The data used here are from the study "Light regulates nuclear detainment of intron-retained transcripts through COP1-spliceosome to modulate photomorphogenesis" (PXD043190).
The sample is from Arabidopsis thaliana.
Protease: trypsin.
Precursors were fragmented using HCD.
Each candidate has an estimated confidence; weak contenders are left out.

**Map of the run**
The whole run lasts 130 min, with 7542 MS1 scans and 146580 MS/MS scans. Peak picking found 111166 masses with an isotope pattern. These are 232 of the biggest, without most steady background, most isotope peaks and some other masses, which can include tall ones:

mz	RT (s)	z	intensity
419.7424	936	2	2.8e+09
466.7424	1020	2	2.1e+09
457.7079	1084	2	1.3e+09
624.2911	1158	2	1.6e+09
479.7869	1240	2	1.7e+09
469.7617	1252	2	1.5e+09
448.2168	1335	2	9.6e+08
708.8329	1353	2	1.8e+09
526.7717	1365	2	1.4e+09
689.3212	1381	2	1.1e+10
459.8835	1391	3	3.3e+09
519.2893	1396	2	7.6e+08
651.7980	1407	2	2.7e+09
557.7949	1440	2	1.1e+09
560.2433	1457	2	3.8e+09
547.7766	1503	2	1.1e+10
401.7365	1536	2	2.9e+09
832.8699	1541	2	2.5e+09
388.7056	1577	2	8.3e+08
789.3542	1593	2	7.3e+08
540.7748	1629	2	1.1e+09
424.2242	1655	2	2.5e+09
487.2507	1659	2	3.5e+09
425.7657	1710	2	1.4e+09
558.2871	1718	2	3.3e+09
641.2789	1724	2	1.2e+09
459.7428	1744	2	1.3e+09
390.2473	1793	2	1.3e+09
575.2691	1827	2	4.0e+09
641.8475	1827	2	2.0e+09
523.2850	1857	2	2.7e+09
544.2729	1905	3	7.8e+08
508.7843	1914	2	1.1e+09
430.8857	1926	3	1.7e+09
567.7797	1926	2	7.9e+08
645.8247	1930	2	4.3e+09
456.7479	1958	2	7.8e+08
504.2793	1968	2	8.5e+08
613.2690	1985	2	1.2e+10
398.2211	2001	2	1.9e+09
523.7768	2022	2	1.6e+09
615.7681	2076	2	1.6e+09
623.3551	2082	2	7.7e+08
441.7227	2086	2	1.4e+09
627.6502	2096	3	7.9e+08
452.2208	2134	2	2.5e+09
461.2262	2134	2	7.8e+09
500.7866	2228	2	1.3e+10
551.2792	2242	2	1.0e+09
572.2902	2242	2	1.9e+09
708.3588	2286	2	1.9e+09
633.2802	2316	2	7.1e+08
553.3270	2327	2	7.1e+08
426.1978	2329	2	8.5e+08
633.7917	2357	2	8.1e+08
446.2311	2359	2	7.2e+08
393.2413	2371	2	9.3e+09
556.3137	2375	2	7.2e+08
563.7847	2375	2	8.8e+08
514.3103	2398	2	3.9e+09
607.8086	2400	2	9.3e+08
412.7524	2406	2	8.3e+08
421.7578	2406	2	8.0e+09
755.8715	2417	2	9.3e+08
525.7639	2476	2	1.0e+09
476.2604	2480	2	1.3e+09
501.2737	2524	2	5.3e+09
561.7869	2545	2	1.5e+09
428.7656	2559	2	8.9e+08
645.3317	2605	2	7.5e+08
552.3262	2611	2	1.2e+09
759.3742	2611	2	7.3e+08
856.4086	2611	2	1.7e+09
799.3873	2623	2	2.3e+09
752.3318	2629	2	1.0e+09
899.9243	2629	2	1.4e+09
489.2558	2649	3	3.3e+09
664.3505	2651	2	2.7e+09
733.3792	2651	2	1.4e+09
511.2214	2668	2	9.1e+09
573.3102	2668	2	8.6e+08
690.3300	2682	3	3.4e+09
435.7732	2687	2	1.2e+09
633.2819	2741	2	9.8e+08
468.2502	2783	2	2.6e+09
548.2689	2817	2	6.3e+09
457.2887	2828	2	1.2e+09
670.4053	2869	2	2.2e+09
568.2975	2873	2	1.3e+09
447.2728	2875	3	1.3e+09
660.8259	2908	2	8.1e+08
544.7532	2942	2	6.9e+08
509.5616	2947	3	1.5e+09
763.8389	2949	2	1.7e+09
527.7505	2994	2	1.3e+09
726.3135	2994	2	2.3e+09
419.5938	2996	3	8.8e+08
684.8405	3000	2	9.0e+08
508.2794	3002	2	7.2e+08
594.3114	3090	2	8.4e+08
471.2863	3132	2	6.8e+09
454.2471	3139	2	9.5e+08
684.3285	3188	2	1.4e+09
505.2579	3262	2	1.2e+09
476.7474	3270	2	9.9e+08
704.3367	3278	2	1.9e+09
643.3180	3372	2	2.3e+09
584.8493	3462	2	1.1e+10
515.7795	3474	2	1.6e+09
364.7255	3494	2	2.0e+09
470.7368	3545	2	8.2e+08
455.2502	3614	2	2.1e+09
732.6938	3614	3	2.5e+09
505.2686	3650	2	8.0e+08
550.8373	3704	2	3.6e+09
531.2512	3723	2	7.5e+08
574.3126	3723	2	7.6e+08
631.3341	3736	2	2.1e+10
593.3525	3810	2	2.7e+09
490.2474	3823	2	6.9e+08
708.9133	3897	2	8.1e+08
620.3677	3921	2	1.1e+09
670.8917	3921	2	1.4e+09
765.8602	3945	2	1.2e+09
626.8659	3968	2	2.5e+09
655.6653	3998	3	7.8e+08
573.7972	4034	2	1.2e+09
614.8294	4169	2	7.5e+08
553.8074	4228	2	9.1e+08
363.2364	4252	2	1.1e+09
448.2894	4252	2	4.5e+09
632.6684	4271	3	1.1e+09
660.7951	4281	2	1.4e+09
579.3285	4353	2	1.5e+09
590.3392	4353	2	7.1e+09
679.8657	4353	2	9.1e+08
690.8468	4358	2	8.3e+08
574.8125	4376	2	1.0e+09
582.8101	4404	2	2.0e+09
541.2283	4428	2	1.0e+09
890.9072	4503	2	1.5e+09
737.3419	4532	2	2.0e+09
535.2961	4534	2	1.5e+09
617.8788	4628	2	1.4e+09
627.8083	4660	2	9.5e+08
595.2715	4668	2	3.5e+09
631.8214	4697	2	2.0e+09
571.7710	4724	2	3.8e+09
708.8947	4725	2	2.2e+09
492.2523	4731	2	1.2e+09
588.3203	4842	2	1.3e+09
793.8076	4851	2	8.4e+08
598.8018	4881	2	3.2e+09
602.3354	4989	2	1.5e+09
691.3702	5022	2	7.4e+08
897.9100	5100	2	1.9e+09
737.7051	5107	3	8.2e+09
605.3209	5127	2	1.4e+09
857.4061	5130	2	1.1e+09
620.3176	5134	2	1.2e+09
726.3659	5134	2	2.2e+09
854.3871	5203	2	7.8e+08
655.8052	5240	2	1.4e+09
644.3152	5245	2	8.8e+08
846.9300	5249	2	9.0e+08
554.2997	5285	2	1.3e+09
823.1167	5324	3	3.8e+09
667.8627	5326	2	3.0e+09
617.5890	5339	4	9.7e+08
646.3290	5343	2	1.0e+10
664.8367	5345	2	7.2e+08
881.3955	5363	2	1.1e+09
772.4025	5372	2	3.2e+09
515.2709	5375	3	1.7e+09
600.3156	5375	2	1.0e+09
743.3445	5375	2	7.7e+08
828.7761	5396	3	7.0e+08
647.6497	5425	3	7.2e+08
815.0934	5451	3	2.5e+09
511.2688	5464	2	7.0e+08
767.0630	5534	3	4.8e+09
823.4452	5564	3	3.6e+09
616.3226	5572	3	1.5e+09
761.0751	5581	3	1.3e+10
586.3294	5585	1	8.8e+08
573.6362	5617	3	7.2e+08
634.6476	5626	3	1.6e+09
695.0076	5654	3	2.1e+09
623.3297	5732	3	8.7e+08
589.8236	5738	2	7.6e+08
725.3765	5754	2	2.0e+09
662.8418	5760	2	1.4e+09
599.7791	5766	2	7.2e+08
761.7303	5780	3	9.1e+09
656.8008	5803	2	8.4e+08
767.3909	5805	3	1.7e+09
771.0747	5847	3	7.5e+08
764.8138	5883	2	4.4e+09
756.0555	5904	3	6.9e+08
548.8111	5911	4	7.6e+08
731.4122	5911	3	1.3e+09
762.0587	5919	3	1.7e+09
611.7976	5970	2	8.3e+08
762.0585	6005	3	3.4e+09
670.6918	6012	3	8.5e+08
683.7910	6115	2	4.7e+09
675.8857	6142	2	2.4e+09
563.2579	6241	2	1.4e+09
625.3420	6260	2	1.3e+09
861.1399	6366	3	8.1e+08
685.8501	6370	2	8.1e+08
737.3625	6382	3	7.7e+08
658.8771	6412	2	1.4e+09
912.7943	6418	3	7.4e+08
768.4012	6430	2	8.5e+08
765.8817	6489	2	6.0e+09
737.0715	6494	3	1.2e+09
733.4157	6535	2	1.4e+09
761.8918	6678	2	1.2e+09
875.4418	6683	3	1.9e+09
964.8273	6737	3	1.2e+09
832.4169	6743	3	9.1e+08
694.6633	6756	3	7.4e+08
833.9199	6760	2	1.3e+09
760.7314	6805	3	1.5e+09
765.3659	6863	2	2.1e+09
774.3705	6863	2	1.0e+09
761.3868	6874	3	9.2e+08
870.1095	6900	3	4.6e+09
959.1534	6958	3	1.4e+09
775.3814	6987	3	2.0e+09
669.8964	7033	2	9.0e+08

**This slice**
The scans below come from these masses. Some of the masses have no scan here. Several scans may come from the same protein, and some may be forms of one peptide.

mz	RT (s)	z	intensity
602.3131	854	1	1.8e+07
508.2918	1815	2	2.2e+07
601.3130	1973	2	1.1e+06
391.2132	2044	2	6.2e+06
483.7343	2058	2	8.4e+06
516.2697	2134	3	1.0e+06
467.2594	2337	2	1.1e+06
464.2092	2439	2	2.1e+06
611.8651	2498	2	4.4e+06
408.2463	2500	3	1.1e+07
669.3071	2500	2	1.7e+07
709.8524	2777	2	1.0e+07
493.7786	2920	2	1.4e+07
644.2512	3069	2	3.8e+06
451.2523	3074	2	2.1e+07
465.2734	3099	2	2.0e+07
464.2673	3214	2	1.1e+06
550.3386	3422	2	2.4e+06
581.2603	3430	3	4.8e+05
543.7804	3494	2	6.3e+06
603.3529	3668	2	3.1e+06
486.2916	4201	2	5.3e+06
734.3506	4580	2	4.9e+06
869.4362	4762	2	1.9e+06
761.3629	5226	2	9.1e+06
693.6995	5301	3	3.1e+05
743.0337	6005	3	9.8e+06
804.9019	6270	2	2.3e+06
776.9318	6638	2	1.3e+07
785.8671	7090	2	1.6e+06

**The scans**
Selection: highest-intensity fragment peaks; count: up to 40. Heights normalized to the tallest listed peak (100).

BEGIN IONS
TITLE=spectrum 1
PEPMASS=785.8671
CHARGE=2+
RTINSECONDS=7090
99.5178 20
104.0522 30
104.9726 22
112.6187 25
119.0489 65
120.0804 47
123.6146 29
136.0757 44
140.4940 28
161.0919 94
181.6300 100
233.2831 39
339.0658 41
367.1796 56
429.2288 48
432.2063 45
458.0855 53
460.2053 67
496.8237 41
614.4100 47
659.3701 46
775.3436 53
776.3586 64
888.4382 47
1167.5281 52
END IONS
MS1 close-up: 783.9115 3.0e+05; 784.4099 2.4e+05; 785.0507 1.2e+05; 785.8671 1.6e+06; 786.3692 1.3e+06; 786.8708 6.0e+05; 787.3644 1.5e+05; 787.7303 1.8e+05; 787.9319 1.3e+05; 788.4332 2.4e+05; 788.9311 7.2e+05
Peak assignments:
m/z 161.0919: y2
m/z 460.2053: b5
m/z 775.3436: b8
m/z 888.4382: b9
m/z 432.2063: a5
m/z 104.0522: imm(M)
m/z 136.0757: imm(Y)
First choice: DTSGVSEVIYDMIAA [85%]

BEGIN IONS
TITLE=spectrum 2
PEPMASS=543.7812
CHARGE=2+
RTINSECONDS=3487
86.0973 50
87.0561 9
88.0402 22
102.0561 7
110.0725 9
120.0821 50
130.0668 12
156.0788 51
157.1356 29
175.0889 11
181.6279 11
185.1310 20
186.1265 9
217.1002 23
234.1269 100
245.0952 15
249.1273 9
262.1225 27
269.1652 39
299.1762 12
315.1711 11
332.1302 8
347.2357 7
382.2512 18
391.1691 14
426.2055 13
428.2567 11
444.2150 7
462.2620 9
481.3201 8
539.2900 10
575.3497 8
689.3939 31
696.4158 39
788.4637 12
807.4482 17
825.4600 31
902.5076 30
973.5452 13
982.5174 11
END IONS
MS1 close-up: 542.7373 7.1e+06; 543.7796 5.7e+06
Peak assignments:
m/z 156.0788: y1
m/z 269.1652: y2
m/z 382.2512: y3
m/z 481.3201: y4
m/z 696.4158: y7
m/z 825.4600: y8
m/z 262.1225: b2
m/z 391.1691: b3
m/z 807.4482: y8-H2O
m/z 245.0952: b2-NH3
m/z 87.0561: a1
m/z 234.1269: a2
m/z 315.1711: int. GGTV
m/z 86.0973: imm(L/I)
m/z 102.0561: imm(E)
m/z 110.0725: imm(H)
m/z 120.0821: imm(F)
First choice: NFEGGTVILH [99%]

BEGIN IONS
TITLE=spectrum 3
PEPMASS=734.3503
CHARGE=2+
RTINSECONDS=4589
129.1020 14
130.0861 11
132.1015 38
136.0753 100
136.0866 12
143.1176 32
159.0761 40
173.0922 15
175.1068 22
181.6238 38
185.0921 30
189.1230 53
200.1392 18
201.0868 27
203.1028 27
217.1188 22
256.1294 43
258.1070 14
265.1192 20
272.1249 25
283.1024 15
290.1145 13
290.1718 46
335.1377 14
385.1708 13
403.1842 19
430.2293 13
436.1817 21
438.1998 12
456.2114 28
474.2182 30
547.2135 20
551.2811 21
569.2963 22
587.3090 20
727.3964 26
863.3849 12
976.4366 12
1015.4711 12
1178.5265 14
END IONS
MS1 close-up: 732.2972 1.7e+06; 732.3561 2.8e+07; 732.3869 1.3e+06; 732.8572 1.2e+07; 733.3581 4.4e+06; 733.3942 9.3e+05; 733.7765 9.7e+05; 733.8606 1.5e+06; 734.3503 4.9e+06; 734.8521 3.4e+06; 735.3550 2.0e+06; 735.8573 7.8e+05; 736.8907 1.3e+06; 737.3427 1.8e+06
Peak assignments:
m/z 132.1015: y1
m/z 189.1230: y2
m/z 290.1718: y3
m/z 203.1028: b2
m/z 403.1842: b4
m/z 474.2182: b5
m/z 587.3090: b6
m/z 1015.4711: b10
m/z 1178.5265: b11
m/z 863.3849: y8-H2O
m/z 185.0921: b2-H2O
m/z 256.1294: b3-H2O
m/z 385.1708: b4-H2O
m/z 456.2114: b5-H2O
m/z 569.2963: b6-H2O
m/z 175.1068: a2
m/z 159.0761: int. TG
m/z 173.0922: int. TA
m/z 201.0868: int. AE
m/z 258.1070: int. QE
m/z 265.1192: int. YT
m/z 272.1249: int. AEA
m/z 335.1377: int. GNY
m/z 436.1817: int. GNYT
m/z 136.0753: imm(Y)
First choice: TTAEALQEGNYTGL [99%]

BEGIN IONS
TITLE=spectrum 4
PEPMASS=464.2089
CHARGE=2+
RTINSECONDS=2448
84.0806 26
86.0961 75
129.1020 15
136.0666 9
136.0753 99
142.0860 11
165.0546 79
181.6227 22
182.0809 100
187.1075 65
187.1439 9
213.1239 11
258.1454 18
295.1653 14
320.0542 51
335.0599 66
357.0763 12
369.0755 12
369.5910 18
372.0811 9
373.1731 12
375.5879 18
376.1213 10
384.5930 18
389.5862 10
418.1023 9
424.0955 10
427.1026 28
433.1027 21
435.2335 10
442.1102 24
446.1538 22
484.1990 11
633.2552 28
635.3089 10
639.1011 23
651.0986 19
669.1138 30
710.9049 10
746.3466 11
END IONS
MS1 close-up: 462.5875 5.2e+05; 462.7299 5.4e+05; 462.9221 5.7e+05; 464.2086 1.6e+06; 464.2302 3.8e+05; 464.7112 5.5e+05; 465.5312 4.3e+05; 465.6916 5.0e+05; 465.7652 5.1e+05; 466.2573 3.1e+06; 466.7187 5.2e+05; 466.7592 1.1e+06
Peak assignments:
m/z 182.0809: y1
m/z 295.1653: y2
m/z 258.1454: b2
m/z 373.1731: b3
m/z 633.2552: b5
m/z 746.3466: b6
m/z 84.0806: imm(K-NH3)
m/z 86.0961: imm(L/I)
m/z 136.0753: imm(Y)
First choice: KEDMELY [90%]

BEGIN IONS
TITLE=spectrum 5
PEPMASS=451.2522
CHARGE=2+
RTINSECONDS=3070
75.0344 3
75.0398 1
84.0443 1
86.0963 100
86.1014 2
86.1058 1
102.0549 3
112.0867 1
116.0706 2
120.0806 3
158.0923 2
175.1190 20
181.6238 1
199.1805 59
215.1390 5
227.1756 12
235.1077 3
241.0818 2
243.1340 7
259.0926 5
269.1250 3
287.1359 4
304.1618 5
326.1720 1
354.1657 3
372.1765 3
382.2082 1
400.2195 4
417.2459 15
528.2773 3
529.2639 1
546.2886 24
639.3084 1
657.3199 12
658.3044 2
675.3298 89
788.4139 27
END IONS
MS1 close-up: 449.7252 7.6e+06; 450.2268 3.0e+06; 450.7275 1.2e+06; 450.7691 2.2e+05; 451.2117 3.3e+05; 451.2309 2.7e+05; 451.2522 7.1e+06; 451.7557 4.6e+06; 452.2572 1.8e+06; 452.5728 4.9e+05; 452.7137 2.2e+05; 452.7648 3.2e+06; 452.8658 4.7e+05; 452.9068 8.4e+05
Peak assignments:
m/z 175.1190: y1
m/z 304.1618: y2
m/z 417.2459: y3
m/z 546.2886: y4
m/z 675.3298: y5
m/z 788.4139: y6
m/z 227.1756: b2
m/z 158.0923: y1-NH3
m/z 287.1359: y2-NH3
m/z 400.2195: y3-NH3
m/z 528.2773: y4-H2O
m/z 529.2639: y4-NH3
m/z 657.3199: y5-H2O
m/z 658.3044: y5-NH3
m/z 199.1805: a2
m/z 215.1390: int. LE-CO
m/z 241.0818: int. EE-H2O
m/z 243.1340: int. LE
m/z 259.0926: int. EE
m/z 354.1657: int. LEE-H2O
m/z 372.1765: int. LEE
m/z 84.0443: imm(E-H2O)
m/z 86.0963: imm(L/I)
m/z 102.0549: imm(E)
m/z 112.0867: imm(R-NH3)
First choice: LLEELER [95%]

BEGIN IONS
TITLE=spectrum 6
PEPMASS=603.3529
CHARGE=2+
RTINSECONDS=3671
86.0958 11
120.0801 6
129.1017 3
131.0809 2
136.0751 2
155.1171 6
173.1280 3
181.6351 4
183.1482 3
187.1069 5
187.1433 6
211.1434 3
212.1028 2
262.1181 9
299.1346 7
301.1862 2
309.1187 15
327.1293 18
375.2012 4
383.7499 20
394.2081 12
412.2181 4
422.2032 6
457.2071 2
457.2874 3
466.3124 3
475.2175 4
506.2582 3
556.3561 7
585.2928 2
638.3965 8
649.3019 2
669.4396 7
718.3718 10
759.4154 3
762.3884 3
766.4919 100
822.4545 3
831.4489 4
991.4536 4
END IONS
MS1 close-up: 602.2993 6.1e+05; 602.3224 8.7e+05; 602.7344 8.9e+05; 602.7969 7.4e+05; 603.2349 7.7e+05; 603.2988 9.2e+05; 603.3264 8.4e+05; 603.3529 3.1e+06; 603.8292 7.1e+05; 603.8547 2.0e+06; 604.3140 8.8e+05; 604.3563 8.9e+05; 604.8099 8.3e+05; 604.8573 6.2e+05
Peak assignments:
m/z 301.1862: y3
m/z 457.2874: y4
m/z 556.3561: y5
m/z 669.4396: y6
m/z 766.4919: y7
m/z 383.7499: y7^2
m/z 327.1293: b4
m/z 129.1017: y1-H2O
m/z 187.1069: y2-NH3
m/z 309.1187: b4-H2O
m/z 422.2032: b5-H2O
m/z 212.1028: a3
m/z 299.1346: a4
m/z 183.1482: int. IP-CO
m/z 211.1434: int. IP
m/z 466.3124: int. PLVR
m/z 86.0958: imm(L/I)
First choice: [-17.0265]-QGASIPLVRPGK [99%]

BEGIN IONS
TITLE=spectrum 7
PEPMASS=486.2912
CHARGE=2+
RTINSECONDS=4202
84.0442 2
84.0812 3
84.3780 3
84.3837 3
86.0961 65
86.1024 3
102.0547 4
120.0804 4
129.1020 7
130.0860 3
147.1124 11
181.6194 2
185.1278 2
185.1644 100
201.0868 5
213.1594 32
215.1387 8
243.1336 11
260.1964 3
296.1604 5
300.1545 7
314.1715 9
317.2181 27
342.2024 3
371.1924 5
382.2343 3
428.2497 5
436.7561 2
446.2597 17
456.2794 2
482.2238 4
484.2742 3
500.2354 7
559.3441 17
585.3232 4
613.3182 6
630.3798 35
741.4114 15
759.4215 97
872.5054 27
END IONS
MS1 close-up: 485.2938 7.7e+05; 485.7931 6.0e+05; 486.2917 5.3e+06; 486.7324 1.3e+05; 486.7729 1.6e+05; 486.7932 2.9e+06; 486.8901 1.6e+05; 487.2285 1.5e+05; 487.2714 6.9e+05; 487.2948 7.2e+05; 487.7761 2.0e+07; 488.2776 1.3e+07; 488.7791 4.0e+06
Peak assignments:
m/z 147.1124: y1
m/z 260.1964: y2
m/z 317.2181: y3
m/z 446.2597: y4
m/z 559.3441: y5
m/z 630.3798: y6
m/z 759.4215: y7
m/z 872.5054: y8
m/z 436.7561: y8^2
m/z 213.1594: b2
m/z 342.2024: b3
m/z 129.1020: y1-H2O
m/z 130.0860: y1-NH3
m/z 428.2497: y4-H2O
m/z 741.4114: y7-H2O
m/z 185.1644: a2
m/z 185.1278: int. AL
m/z 201.0868: int. EA
m/z 215.1387: int. LE-CO
m/z 243.1336: int. LE
m/z 296.1604: int. LEA-H2O
m/z 300.1545: int. LEG
m/z 314.1715: int. LEA
m/z 371.1924: int. ALEG
m/z 84.0442: imm(E-H2O)
m/z 84.0812: imm(K-NH3)
m/z 86.0961: imm(L/I)
m/z 102.0547: imm(E)
First choice: VLEALEGLK [99%]

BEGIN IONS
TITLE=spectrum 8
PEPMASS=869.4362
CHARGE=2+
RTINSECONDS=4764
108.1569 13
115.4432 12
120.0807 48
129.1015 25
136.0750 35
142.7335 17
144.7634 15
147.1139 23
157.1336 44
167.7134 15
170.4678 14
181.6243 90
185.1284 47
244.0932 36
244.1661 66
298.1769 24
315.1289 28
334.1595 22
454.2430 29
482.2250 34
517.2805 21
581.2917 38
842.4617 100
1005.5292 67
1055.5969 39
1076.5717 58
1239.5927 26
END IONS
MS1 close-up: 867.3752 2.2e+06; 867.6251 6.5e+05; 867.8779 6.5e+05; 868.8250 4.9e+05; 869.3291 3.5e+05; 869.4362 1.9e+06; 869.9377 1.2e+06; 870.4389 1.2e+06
Peak assignments:
m/z 147.1139: y1
m/z 244.1661: y2
m/z 842.4617: y8
m/z 1005.5292: y9
m/z 1076.5717: y10
m/z 185.1284: b2
m/z 129.1015: y1-H2O
m/z 482.2250: b5-NH3
m/z 157.1336: a2
m/z 244.0932: int. NE
m/z 315.1289: int. ANE
m/z 136.0750: imm(Y)
First choice: ALANEYAYPDISSVPK [90%]

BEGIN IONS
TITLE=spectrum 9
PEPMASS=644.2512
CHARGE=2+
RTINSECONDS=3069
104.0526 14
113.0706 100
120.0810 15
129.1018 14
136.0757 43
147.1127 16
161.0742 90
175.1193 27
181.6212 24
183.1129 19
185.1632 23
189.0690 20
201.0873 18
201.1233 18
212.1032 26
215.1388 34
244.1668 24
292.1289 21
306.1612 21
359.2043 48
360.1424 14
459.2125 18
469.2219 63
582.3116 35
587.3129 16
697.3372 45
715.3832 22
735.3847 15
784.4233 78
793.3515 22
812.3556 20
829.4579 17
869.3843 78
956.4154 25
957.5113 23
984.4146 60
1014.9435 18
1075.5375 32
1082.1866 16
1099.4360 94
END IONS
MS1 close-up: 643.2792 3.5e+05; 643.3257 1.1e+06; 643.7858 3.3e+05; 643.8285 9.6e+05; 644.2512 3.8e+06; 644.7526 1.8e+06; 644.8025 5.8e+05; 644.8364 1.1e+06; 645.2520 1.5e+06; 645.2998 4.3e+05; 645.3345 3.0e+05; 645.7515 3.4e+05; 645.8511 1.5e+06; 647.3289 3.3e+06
Peak assignments:
m/z 175.1193: y1
m/z 306.1612: y2
m/z 469.2219: y3
m/z 582.3116: y4
m/z 697.3372: y5
m/z 812.3556: y6
m/z 869.3843: y7
m/z 984.4146: y8
m/z 1099.4360: y9
m/z 189.0690: b2
m/z 161.0742: a2
m/z 104.0526: imm(M)
m/z 136.0757: imm(Y)
First choice: GMDDGDDIYMR [99%]

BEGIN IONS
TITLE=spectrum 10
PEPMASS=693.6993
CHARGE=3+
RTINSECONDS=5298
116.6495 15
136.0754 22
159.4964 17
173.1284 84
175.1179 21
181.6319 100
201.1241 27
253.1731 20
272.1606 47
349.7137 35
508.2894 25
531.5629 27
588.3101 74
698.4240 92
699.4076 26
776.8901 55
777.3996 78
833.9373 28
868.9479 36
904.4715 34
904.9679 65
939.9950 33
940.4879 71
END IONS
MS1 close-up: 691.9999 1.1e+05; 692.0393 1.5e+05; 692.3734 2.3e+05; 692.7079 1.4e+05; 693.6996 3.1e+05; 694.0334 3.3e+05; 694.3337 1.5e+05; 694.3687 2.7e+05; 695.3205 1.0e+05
Peak assignments:
m/z 175.1179: y1
m/z 508.2894: y4
m/z 776.8901: y13^2
m/z 868.9479: y15^2
m/z 904.4715: y16^2
m/z 939.9950: y17^2
m/z 201.1241: b2
m/z 272.1606: b3
m/z 777.3996: b15-H2O^2
m/z 173.1284: a2
m/z 136.0754: imm(Y)
m/z 904.9679: y16^2 13C
First choice: SLAAALPESSRPLYDGLYR [90%]

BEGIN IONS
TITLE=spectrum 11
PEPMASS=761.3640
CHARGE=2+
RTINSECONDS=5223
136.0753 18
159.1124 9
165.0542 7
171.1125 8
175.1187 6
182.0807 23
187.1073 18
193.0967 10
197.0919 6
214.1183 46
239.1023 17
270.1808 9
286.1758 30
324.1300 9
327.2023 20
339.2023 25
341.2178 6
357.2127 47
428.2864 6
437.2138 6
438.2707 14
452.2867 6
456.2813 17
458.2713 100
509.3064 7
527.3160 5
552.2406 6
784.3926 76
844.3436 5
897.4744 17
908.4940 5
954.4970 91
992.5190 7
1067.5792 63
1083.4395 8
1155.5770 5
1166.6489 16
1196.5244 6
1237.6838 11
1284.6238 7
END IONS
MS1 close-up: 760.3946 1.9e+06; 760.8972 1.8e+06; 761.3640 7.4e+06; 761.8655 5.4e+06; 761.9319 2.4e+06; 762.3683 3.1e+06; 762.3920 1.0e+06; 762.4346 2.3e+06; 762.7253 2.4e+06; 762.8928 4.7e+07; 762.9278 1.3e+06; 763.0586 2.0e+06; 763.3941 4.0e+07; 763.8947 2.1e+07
Peak assignments:
m/z 182.0807: y1
m/z 239.1023: y2
m/z 214.1183: b2
m/z 327.2023: b3
m/z 197.0919: b2-NH3
m/z 136.0753: imm(Y)
First choice: VNLIGEHIDYEGY [70%]

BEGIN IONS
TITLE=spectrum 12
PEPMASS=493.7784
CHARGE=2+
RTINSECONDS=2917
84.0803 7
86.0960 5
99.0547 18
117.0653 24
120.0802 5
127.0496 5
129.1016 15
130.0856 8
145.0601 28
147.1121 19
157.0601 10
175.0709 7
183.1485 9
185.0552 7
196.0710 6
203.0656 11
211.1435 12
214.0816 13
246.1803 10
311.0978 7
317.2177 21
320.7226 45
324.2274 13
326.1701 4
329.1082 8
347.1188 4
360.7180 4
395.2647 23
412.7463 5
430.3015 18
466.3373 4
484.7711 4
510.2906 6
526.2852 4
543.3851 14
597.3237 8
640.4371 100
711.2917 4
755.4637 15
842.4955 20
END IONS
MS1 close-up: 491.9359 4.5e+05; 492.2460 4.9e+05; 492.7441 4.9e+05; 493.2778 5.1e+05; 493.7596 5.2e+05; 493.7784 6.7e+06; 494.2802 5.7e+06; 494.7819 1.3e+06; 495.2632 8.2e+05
Peak assignments:
m/z 147.1121: y1
m/z 246.1803: y2
m/z 317.2177: y3
m/z 430.3015: y4
m/z 543.3851: y5
m/z 640.4371: y6
m/z 320.7226: y6^2
m/z 755.4637: y7
m/z 842.4955: y8
m/z 145.0601: b2
m/z 347.1188: b4
m/z 129.1016: y1-H2O
m/z 130.0856: y1-NH3
m/z 412.7463: y8-H2O^2
m/z 127.0496: b2-H2O
m/z 214.0816: b3-H2O
m/z 329.1082: b4-H2O
m/z 117.0653: a2
m/z 484.7711: precursor-H2O^2
m/z 157.0601: int. SS-H2O
m/z 175.0709: int. SS
m/z 183.1485: int. PL-CO
m/z 185.0552: int. SD-H2O
m/z 203.0656: int. SD
m/z 211.1435: int. PL
m/z 324.2274: int. PLL
m/z 326.1701: int. DPL
m/z 395.2647: int. PLLA
m/z 84.0803: imm(K-NH3)
m/z 86.0960: imm(L/I)
First choice: GSSDPLLAVK [99%]

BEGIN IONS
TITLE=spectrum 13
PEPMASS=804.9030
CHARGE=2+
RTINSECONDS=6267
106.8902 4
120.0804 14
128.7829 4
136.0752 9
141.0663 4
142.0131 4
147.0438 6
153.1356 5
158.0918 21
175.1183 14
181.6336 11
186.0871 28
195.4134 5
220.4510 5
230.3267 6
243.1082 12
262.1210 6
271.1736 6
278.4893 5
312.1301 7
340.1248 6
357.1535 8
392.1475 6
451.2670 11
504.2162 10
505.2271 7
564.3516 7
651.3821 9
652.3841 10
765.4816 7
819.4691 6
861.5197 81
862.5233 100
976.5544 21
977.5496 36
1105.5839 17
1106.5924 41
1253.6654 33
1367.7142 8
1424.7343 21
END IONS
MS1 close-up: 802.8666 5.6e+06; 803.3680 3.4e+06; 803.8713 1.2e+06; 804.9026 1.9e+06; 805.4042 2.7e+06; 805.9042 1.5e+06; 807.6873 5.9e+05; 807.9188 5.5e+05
Peak assignments:
m/z 175.1183: y1
m/z 451.2670: y3
m/z 564.3516: y4
m/z 651.3821: y5
m/z 861.5197: y7
m/z 976.5544: y8
m/z 1105.5839: y9
m/z 186.0871: b2
m/z 243.1082: b3
m/z 357.1535: b4
m/z 504.2162: b5
m/z 271.1736: y2-NH3
m/z 340.1248: b4-NH3
m/z 158.0918: a2
m/z 262.1210: int. NF
m/z 392.1475: int. FED
m/z 120.0804: imm(F)
m/z 136.0752: imm(Y)
First choice: NAGNFEDPLSLYLR [99%]

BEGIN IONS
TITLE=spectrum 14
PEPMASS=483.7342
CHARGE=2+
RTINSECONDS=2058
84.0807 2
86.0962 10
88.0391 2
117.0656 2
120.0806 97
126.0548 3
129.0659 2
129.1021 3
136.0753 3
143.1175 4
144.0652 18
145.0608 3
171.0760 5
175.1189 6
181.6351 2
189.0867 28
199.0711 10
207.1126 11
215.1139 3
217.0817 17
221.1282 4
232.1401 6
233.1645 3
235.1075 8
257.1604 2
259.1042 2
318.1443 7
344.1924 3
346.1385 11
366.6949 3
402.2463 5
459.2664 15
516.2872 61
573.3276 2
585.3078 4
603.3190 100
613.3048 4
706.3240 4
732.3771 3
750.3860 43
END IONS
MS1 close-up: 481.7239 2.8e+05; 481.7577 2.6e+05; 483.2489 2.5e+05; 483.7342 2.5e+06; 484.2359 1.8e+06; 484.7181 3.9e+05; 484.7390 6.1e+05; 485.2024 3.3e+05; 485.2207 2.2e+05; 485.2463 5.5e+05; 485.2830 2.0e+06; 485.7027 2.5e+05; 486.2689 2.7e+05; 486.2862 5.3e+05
Peak assignments:
m/z 175.1189: y1
m/z 232.1401: y2
m/z 402.2463: y4
m/z 459.2664: y5
m/z 516.2872: y6
m/z 603.3190: y7
m/z 750.3860: y8
m/z 217.0817: b2
m/z 215.1139: y2-NH3
m/z 585.3078: y7-H2O
m/z 732.3771: y8-H2O
m/z 366.6949: y8-H2O^2
m/z 199.0711: b2-H2O
m/z 346.1385: b3-H2O
m/z 88.0391: a1
m/z 189.0867: a2
m/z 117.0656: int. SG-CO
m/z 145.0608: int. SG
m/z 207.1126: int. FS-CO
m/z 235.1075: int. FS
m/z 259.1042: int. SGGG
m/z 86.0962: imm(L/I)
m/z 120.0806: imm(F)
First choice: DTFSGGGIGR [99%]

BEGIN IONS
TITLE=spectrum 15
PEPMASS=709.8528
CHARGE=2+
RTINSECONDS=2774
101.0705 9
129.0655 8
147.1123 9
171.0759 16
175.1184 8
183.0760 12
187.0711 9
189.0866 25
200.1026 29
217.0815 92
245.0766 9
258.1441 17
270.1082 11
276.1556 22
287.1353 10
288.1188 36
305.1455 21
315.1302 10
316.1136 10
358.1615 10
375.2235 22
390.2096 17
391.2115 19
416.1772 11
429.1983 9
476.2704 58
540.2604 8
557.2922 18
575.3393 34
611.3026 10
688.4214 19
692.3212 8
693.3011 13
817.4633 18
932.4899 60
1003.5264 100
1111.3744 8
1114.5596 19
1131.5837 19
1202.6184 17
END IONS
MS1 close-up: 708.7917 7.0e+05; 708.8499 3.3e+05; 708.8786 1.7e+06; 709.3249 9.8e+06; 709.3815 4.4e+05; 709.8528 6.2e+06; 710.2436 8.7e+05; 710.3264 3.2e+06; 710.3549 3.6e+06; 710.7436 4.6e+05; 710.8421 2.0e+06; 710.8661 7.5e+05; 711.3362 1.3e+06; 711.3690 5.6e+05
Peak assignments:
m/z 147.1123: y1
m/z 276.1556: y2
m/z 375.2235: y3
m/z 476.2704: y4
m/z 575.3393: y5
m/z 688.4214: y6
m/z 817.4633: y7
m/z 932.4899: y8
m/z 1003.5264: y9
m/z 1131.5837: y10
m/z 1202.6184: y11
m/z 217.0815: b2
m/z 288.1188: b3
m/z 416.1772: b4
m/z 258.1441: y2-H2O
m/z 1114.5596: y10-NH3
m/z 557.2922: y10-H2O^2
m/z 270.1082: b3-H2O
m/z 189.0866: a2
m/z 187.0711: int. DA
m/z 200.1026: int. AQ
m/z 245.0766: int. DE
m/z 315.1302: int. DAQ
m/z 316.1136: int. ADE
m/z 358.1615: int. DEI
m/z 429.1983: int. ADEI
m/z 101.0705: imm(Q)
First choice: TDAQADEIVTVEK [99%]

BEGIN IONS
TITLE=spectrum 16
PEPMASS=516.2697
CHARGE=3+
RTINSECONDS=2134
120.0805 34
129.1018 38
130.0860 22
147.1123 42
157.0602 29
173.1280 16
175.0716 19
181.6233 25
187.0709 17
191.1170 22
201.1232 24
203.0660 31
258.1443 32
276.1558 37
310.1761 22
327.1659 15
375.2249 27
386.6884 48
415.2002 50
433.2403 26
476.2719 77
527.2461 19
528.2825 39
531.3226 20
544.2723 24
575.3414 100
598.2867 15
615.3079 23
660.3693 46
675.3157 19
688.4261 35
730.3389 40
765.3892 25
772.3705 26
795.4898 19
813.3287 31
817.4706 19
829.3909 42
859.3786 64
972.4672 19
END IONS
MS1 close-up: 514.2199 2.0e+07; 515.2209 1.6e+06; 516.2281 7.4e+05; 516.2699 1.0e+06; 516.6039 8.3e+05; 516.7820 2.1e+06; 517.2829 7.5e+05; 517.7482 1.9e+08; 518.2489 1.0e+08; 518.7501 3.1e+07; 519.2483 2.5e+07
Relative to scan 15, this peptide measures about 128.10 Da heavier. The peaks in common include that scan's y1, y2, y3, y4, y5, y6 and y7. Shifted by that mass: scan 15's b4 to 544.2723 (b5 here).
Peak assignments:
m/z 147.1123: y1
m/z 276.1558: y2
m/z 375.2249: y3
m/z 476.2719: y4
m/z 575.3414: y5
m/z 688.4261: y6
m/z 817.4706: y7
m/z 544.2723: b5
m/z 615.3079: b6
m/z 730.3389: b7
m/z 859.3786: b8
m/z 972.4672: b9
m/z 129.1018: y1-H2O
m/z 130.0860: y1-NH3
m/z 258.1443: y2-H2O
m/z 327.1659: b3-H2O
m/z 527.2461: b5-NH3
m/z 598.2867: b6-NH3
m/z 173.1280: int. VT-CO
m/z 187.0709: int. DA
m/z 201.1232: int. VT
First choice: KTDAQADEIVTVEK [99%]

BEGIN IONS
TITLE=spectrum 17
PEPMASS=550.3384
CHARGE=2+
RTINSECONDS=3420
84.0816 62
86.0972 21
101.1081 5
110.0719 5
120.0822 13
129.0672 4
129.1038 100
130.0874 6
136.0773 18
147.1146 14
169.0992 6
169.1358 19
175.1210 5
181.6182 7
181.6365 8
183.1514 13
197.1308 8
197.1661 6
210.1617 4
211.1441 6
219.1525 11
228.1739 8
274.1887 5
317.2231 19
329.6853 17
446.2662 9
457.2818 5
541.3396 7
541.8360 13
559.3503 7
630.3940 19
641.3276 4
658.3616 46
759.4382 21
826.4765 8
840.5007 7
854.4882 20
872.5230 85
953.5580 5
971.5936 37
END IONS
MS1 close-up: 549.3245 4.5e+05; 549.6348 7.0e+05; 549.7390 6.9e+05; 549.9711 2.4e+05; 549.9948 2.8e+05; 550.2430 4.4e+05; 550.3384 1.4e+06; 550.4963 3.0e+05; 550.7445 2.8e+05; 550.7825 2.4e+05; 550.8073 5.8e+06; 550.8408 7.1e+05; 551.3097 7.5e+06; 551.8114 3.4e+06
Relative to scan 7, this peptide measures about 128.09 Da heavier. Recurring here: scan 7's y1, y3, y4, y5, y6, y7 and y8.
Peak assignments:
m/z 147.1146: y1
m/z 317.2231: y3
m/z 446.2662: y4
m/z 559.3503: y5
m/z 630.3940: y6
m/z 759.4382: y7
m/z 872.5230: y8
m/z 971.5936: y9
m/z 228.1739: b2
m/z 541.3396: b5
m/z 840.5007: b8
m/z 129.1038: y1-H2O
m/z 130.0874: y1-NH3
m/z 210.1617: b2-H2O
m/z 211.1441: b2-NH3
m/z 101.1081: a1
m/z 541.8360: precursor-NH3^2
m/z 84.0816: imm(K-NH3)
m/z 86.0972: imm(L/I)
First choice: KVLEALEGLK [99%]

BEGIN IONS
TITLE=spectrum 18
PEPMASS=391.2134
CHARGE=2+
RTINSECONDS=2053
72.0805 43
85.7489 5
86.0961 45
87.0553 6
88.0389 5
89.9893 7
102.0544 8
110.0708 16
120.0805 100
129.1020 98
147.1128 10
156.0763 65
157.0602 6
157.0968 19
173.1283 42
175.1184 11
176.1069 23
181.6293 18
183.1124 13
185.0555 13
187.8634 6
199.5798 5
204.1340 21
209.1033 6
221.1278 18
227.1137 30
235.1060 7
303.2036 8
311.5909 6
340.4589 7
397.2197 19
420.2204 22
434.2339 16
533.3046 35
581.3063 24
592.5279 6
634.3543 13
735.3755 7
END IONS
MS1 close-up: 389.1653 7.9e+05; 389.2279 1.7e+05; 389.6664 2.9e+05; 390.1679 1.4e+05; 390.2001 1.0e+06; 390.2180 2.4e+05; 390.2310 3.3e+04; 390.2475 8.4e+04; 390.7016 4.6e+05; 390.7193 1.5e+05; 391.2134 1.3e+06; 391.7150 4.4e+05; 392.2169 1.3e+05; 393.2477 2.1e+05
Peak assignments: -
First choice: none found

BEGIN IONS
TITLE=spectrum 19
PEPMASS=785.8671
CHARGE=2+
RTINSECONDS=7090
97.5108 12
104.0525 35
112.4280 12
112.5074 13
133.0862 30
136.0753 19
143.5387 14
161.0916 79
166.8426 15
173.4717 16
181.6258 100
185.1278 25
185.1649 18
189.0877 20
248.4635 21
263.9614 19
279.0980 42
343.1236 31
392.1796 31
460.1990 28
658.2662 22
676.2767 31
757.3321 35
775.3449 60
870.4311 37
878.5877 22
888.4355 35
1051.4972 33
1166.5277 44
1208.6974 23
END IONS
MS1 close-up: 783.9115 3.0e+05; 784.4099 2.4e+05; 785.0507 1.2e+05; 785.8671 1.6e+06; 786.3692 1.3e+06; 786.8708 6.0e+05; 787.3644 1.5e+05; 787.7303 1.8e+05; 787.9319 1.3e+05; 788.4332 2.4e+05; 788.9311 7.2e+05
Same precursor as scan 1 and at about the same time. The peaks in common include that scan's b5, b8, b9 and y2.
Peak assignments:
m/z 161.0916: y2
m/z 460.1990: b5
m/z 676.2767: b7
m/z 775.3449: b8
m/z 888.4355: b9
m/z 1051.4972: b10
m/z 1166.5277: b11
m/z 343.1236: b4-H2O
m/z 658.2662: b7-H2O
m/z 757.3321: b8-H2O
m/z 870.4311: b9-H2O
m/z 189.0877: a2
m/z 185.1278: int. IA
m/z 279.0980: int. YD
m/z 392.1796: int. IYD
m/z 104.0525: imm(M)
m/z 136.0753: imm(Y)
First choice: DTSGVSEVIYDMIAA [99%]

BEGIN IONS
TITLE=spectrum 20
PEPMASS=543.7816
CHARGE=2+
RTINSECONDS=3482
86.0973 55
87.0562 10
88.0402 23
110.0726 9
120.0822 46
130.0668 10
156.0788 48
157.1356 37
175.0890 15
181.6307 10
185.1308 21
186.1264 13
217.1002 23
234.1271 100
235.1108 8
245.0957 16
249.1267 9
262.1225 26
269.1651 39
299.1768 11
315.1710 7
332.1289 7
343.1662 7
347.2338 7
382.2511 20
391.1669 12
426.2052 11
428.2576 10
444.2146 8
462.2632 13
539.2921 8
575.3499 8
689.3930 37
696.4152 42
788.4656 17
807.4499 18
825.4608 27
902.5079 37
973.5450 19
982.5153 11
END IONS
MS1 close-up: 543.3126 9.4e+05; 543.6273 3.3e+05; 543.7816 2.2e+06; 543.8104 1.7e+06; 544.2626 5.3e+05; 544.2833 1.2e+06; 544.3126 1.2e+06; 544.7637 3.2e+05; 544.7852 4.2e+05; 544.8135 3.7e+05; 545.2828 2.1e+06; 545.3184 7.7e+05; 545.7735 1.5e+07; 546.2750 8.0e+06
Same precursor as scan 2 and at about the same time. Recurring here: that scan's b2, b3, y1, y2, y3, y7 and y8.
Peak assignments:
m/z 156.0788: y1
m/z 269.1651: y2
m/z 382.2511: y3
m/z 696.4152: y7
m/z 825.4608: y8
m/z 262.1225: b2
m/z 391.1669: b3
m/z 807.4499: y8-H2O
m/z 245.0957: b2-NH3
m/z 87.0562: a1
m/z 234.1271: a2
m/z 315.1710: int. GGTV
m/z 86.0973: imm(L/I)
m/z 110.0726: imm(H)
m/z 120.0822: imm(F)
First choice: NFEGGTVILH [99%]

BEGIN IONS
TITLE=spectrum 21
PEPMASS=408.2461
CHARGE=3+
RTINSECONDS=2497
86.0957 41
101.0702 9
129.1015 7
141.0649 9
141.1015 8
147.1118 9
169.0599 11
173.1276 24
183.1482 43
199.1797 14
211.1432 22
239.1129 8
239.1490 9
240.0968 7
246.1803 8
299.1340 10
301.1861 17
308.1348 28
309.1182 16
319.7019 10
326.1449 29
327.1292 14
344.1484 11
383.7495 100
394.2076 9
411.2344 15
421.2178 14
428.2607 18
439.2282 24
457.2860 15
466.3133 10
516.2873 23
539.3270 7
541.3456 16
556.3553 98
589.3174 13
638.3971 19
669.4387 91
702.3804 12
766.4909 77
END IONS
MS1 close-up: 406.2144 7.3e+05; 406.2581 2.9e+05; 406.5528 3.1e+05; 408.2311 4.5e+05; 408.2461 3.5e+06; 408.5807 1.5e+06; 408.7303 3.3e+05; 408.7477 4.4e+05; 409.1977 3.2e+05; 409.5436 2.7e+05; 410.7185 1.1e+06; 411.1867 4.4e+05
Compared with scan 6, this peptide measures about 17.03 Da heavier. Shared peaks include scan 6's y3, y4, y5, y6, y7 and y7^2.
Peak assignments:
m/z 147.1118: y1
m/z 301.1861: y3
m/z 457.2860: y4
m/z 556.3553: y5
m/z 669.4387: y6
m/z 766.4909: y7
m/z 383.7495: y7^2
m/z 129.1015: y1-H2O
m/z 539.3270: y5-NH3
m/z 169.0599: b2-NH3
m/z 239.1129: b3-H2O
m/z 240.0968: b3-NH3
m/z 326.1449: b4-H2O
m/z 327.1292: b4-NH3
m/z 439.2282: b5-H2O
m/z 101.0702: a1
m/z 183.1482: int. IP-CO
m/z 211.1432: int. IP
m/z 466.3133: int. PLVR
m/z 86.0957: imm(L/I)
First choice: QGASIPLVRPGK [99%]

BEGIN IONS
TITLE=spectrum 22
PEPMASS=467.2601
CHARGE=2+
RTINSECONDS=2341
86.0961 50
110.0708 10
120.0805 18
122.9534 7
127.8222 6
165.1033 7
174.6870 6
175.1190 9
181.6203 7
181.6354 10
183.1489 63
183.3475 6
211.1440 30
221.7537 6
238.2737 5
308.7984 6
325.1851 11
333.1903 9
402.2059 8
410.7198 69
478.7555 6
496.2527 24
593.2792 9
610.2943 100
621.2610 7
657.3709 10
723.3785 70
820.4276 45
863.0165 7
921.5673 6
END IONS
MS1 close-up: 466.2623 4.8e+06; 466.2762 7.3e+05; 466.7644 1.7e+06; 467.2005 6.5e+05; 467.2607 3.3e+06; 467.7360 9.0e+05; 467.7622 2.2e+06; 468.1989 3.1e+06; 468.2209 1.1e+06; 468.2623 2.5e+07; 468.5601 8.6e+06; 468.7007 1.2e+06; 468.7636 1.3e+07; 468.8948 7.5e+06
Peak assignments:
m/z 175.1190: y1
m/z 333.1903: y3
m/z 496.2527: y4
m/z 610.2943: y5
m/z 723.3785: y6
m/z 820.4276: y7
m/z 410.7198: y7^2
m/z 211.1440: b2
m/z 402.2059: y7-NH3^2
m/z 183.1489: a2
m/z 325.1851: int. PLN
m/z 86.0961: imm(L/I)
First choice: IPLNYASR [99%]

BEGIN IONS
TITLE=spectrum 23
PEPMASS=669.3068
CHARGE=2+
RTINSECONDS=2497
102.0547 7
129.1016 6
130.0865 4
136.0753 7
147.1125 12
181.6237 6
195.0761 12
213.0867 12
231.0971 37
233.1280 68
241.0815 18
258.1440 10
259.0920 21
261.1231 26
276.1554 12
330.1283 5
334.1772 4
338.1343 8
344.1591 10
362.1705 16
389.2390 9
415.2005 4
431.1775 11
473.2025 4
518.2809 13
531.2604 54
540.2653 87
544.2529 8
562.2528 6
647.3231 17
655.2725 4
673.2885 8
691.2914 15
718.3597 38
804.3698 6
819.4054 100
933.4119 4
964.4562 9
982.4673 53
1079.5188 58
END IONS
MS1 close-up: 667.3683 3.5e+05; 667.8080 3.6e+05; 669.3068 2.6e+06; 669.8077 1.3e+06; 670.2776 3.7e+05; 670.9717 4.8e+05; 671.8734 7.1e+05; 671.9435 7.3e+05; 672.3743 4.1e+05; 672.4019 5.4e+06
Peak assignments:
m/z 147.1125: y1
m/z 276.1554: y2
m/z 389.2390: y3
m/z 518.2809: y4
m/z 647.3231: y5
m/z 718.3597: y6
m/z 819.4054: y7
m/z 982.4673: y8
m/z 1079.5188: y9
m/z 540.2653: y9^2
m/z 259.0920: b2
m/z 691.2914: b6
m/z 129.1016: y1-H2O
m/z 130.0865: y1-NH3
m/z 258.1440: y2-H2O
m/z 964.4562: y8-H2O
m/z 531.2604: y9-H2O^2
m/z 241.0815: b2-H2O
m/z 338.1343: b3-H2O
m/z 102.0547: a1
m/z 231.0971: a2
m/z 233.1280: int. PY-CO
m/z 261.1231: int. PY
m/z 330.1283: int. AEE
m/z 344.1591: int. PYT-H2O
m/z 362.1705: int. PYT
m/z 431.1775: int. TAEE
m/z 562.2528: int. PYTAE
m/z 136.0753: imm(Y)
First choice: EEPYTAEEIEK [99%]

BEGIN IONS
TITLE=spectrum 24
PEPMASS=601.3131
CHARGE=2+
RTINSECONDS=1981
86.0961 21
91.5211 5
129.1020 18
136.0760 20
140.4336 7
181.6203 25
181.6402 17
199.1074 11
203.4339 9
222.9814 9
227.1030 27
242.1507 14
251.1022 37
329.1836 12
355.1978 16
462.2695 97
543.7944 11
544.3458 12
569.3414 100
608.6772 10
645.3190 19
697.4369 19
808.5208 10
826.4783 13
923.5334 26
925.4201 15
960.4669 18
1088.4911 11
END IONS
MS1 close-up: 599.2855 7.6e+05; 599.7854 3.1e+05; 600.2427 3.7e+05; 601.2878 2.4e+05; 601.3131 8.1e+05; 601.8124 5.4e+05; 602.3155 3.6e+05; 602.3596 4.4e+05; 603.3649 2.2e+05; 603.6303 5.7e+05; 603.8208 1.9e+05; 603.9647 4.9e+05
Peak assignments:
m/z 569.3414: y5
m/z 697.4369: y6
m/z 826.4783: y7
m/z 923.5334: y8
m/z 462.2695: y8^2
m/z 251.1022: a2
m/z 199.1074: int. PT
m/z 227.1030: int. PE
m/z 355.1978: int. PEK
m/z 136.0760: imm(Y)
First choice: DYPEKPPTVR [99%]

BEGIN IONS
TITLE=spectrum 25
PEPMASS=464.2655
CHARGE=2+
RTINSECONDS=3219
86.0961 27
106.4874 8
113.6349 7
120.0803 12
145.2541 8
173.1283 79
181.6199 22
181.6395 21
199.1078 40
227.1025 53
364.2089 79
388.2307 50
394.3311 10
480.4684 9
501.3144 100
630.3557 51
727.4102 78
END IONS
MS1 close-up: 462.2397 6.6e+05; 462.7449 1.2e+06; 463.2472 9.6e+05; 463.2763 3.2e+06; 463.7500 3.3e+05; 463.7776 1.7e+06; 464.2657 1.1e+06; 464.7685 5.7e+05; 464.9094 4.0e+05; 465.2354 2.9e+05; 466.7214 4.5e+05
Peak assignments:
m/z 388.2307: y4
m/z 501.3144: y5
m/z 630.3557: y6
m/z 727.4102: y7
m/z 364.2089: y7^2
m/z 173.1283: a2
m/z 199.1078: int. PE-CO
m/z 227.1025: int. PE
m/z 86.0961: imm(L/I)
First choice: SLPEIGVGR [99%]

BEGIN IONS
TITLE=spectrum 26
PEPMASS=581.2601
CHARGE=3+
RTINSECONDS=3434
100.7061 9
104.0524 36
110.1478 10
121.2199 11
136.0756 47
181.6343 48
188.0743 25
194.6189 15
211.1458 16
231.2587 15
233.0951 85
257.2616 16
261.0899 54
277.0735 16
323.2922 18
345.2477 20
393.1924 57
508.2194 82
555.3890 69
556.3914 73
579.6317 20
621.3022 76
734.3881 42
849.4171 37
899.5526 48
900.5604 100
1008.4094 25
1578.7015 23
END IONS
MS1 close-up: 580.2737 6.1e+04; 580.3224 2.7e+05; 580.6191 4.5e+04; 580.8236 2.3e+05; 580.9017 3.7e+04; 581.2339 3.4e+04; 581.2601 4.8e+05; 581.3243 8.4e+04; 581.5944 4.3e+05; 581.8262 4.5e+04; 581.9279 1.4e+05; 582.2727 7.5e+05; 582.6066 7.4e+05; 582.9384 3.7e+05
Peak assignments:
m/z 393.1924: y3
m/z 508.2194: y4
m/z 621.3022: y5
m/z 734.3881: y6
m/z 849.4171: y7
m/z 1578.7015: y13
m/z 261.0899: b2-H2O
m/z 104.0524: imm(M)
m/z 136.0756: imm(Y)
First choice: YDKDQNEDLLDSMR [90%]

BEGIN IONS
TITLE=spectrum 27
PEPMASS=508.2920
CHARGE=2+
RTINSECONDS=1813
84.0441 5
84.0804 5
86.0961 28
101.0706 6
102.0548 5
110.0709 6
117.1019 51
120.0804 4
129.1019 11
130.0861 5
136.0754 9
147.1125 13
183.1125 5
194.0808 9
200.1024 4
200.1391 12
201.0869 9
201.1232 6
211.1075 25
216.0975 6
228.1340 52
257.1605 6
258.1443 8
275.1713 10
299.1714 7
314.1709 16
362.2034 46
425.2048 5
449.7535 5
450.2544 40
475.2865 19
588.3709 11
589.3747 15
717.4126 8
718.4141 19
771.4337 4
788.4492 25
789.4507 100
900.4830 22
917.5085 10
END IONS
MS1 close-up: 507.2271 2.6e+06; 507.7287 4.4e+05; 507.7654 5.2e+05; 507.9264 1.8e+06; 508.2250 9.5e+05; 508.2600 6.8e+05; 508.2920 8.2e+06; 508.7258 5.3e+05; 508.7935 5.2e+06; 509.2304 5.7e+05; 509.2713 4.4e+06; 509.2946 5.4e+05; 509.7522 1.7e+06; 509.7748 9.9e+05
Peak assignments:
m/z 147.1125: y1
m/z 275.1713: y2
m/z 362.2034: y3
m/z 475.2865: y4
m/z 588.3709: y5
m/z 717.4126: y6
m/z 788.4492: y7
m/z 228.1340: b2
m/z 299.1714: b3
m/z 129.1019: y1-H2O
m/z 130.0861: y1-NH3
m/z 257.1605: y2-H2O
m/z 258.1443: y2-NH3
m/z 449.7535: y8-H2O^2
m/z 211.1075: b2-NH3
m/z 200.1391: a2
m/z 183.1125: int. IS-H2O
m/z 200.1024: int. QA
m/z 201.0869: int. AE
m/z 201.1232: int. IS
m/z 216.0975: int. SQ
m/z 314.1709: int. AEI
m/z 84.0441: imm(E-H2O)
m/z 84.0804: imm(K-NH3)
m/z 86.0961: imm(L/I)
m/z 101.0706: imm(Q)
m/z 102.0548: imm(E)
First choice: VQAEIISQK [99%]

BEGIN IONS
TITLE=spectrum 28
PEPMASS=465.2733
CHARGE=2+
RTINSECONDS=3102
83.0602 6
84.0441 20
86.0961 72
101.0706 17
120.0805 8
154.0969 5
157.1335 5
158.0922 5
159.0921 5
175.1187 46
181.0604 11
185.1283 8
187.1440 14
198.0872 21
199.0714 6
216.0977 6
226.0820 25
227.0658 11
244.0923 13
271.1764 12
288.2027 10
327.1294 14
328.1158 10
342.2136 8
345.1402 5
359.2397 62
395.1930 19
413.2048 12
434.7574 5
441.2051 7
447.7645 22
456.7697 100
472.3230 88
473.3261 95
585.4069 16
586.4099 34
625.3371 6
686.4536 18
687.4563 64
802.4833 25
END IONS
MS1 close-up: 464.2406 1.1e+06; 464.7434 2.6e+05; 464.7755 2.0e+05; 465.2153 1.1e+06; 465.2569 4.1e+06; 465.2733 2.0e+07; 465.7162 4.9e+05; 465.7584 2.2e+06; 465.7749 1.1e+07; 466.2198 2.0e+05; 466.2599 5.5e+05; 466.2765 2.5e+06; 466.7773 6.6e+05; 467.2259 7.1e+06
Peak assignments:
m/z 175.1187: y1
m/z 288.2027: y2
m/z 359.2397: y3
m/z 472.3230: y4
m/z 585.4069: y5
m/z 686.4536: y6
m/z 244.0923: b2
m/z 345.1402: b3
m/z 158.0922: y1-NH3
m/z 271.1764: y2-NH3
m/z 342.2136: y3-NH3
m/z 226.0820: b2-H2O
m/z 227.0658: b2-NH3
m/z 327.1294: b3-H2O
m/z 328.1158: b3-NH3
m/z 101.0706: a1
m/z 216.0977: a2
m/z 157.1335: int. IA-CO
m/z 185.1283: int. IA
m/z 84.0441: imm(Q-NH3)
m/z 86.0961: imm(L/I)
First choice: QDTIIAIR [99%]

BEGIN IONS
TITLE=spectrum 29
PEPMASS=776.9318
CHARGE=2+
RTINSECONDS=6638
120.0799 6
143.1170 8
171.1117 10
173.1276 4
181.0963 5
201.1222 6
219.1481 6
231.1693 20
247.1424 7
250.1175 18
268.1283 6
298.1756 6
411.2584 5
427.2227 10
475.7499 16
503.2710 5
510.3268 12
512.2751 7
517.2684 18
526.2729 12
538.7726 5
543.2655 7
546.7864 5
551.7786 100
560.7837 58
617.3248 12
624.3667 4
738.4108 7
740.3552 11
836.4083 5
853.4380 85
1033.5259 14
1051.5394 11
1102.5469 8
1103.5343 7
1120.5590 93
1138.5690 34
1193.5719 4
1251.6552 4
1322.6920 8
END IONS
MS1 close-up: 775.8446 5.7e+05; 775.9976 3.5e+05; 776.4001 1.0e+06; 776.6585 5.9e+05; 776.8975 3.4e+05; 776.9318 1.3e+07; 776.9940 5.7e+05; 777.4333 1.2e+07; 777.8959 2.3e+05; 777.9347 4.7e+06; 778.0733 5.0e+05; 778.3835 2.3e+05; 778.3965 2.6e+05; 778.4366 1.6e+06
Peak assignments:
m/z 231.1693: y2
m/z 298.1756: b3
m/z 411.2584: b4
m/z 510.3268: b5
m/z 624.3667: b6
m/z 738.4108: b7
m/z 853.4380: b8
m/z 1051.5394: b10
m/z 1138.5690: b11
m/z 1251.6552: b12
m/z 1322.6920: b13
m/z 836.4083: b8-NH3
m/z 1033.5259: b10-H2O
m/z 1120.5590: b11-H2O
m/z 143.1170: int. AV-CO
m/z 171.1117: int. AV
m/z 173.1276: int. SI-CO
m/z 201.1222: int. SI
First choice: LPSIVNNDPTSLAVL [90%] or PLSIVNNDPTSLAVL [5%]
Two adjacent residues could be the other way round.

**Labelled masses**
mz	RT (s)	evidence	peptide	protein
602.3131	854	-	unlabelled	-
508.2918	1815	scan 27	VQAEIISQK	SCY1
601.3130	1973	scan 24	DYPEKPPTVR	UEV1C (or a close relative)
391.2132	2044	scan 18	unlabelled	-
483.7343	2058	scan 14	DTFSGGGIGR	SCY1
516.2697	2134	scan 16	KTDAQADEIVTVEK	RPS20
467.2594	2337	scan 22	IPLNYASR	SCY1
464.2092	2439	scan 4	KEDMELY	GAL1
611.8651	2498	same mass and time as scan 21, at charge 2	QGASIPLVRPGK	SCY1
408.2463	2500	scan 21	QGASIPLVRPGK	SCY1
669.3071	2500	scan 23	EEPYTAEEIEK	GAL1
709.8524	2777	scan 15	TDAQADEIVTVEK	RPS20
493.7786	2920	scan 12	GSSDPLLAVK	GAL1
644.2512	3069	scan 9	GMDDGDDIYMR	UEV1C (or a close relative)
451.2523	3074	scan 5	LLEELER	UEV1C (or a close relative)
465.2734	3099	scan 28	QDTIIAIR	GAL1
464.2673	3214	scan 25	SLPEIGVGR	Spatacsin carboxy-terminus protein (F4JW20)
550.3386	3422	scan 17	KVLEALEGLK	RPS20
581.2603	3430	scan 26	YDKDQNEDLLDSMR	Spatacsin carboxy-terminus protein (F4JW20)
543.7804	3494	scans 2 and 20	NFEGGTVILH	T6K12.12
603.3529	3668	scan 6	[-17.0265]-QGASIPLVRPGK	SCY1
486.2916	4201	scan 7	VLEALEGLK	RPS20
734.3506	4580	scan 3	TTAEALQEGNYTGL	SCY1
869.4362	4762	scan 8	ALANEYAYPDISSVPK	Spatacsin carboxy-terminus protein (F4JW20)
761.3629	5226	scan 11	VNLIGEHIDYEGY (uncertain)	GAL1, if the peptide is right
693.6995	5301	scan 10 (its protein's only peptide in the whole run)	SLAAALPESSRPLYDGLYR	At3g44820 (rests on one peptide)
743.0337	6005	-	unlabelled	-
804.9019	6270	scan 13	NAGNFEDPLSLYLR	T6K12.12
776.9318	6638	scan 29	LPSIVNNDPTSLAVL	GAL1
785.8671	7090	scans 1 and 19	DTSGVSEVIYDMIAA	T6K12.12

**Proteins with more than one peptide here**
- Scans 1, 2, 13, 19 and 20: 3 peptides of T6K12.12 protein (T6K12.12, Q9M8Y2). These scans cover residues 88-102 and 353-376 of its 913 residues.
- Scans 3, 6, 14, 21, 22 and 27: 5 peptides of Preprotein translocase subunit SCY1, chloroplastic (SCY1, Q38885). These scans cover residues 182-191, 318-331, 355-362, 456-467 and 529-537 of its 551 residues.
- Scans 4, 12, 23, 28 and 29: 5 peptides of Galactokinase (GAL1, Q9SEE5). These scans cover residues 78-85, 309-318, 323-333, 339-353 and 475-481 of its 496 residues. Scan 11 may belong here too.
- Scans 5, 9 and 24: 3 peptides of Ubiquitin-conjugating enzyme E2 variant 1C (UEV1C, Q9SJ44). These scans cover residues 17-23, 36-46 and 74-83 of its 145 residues. Each could also come from a close relative.
- Scans 7, 15, 16 and 17: 4 peptides of Small ribosomal subunit protein bS20c (RPS20, Q9ASV6). These scans cover residues 117-126 and 128-141 of its 202 residues.
- Scans 8, 25 and 26: 3 peptides of Spatacsin carboxy-terminus protein (At4g39420, F4JW20). These scans cover residues 1824-1839, 1866-1874 and 2965-2978 of its 3184 residues.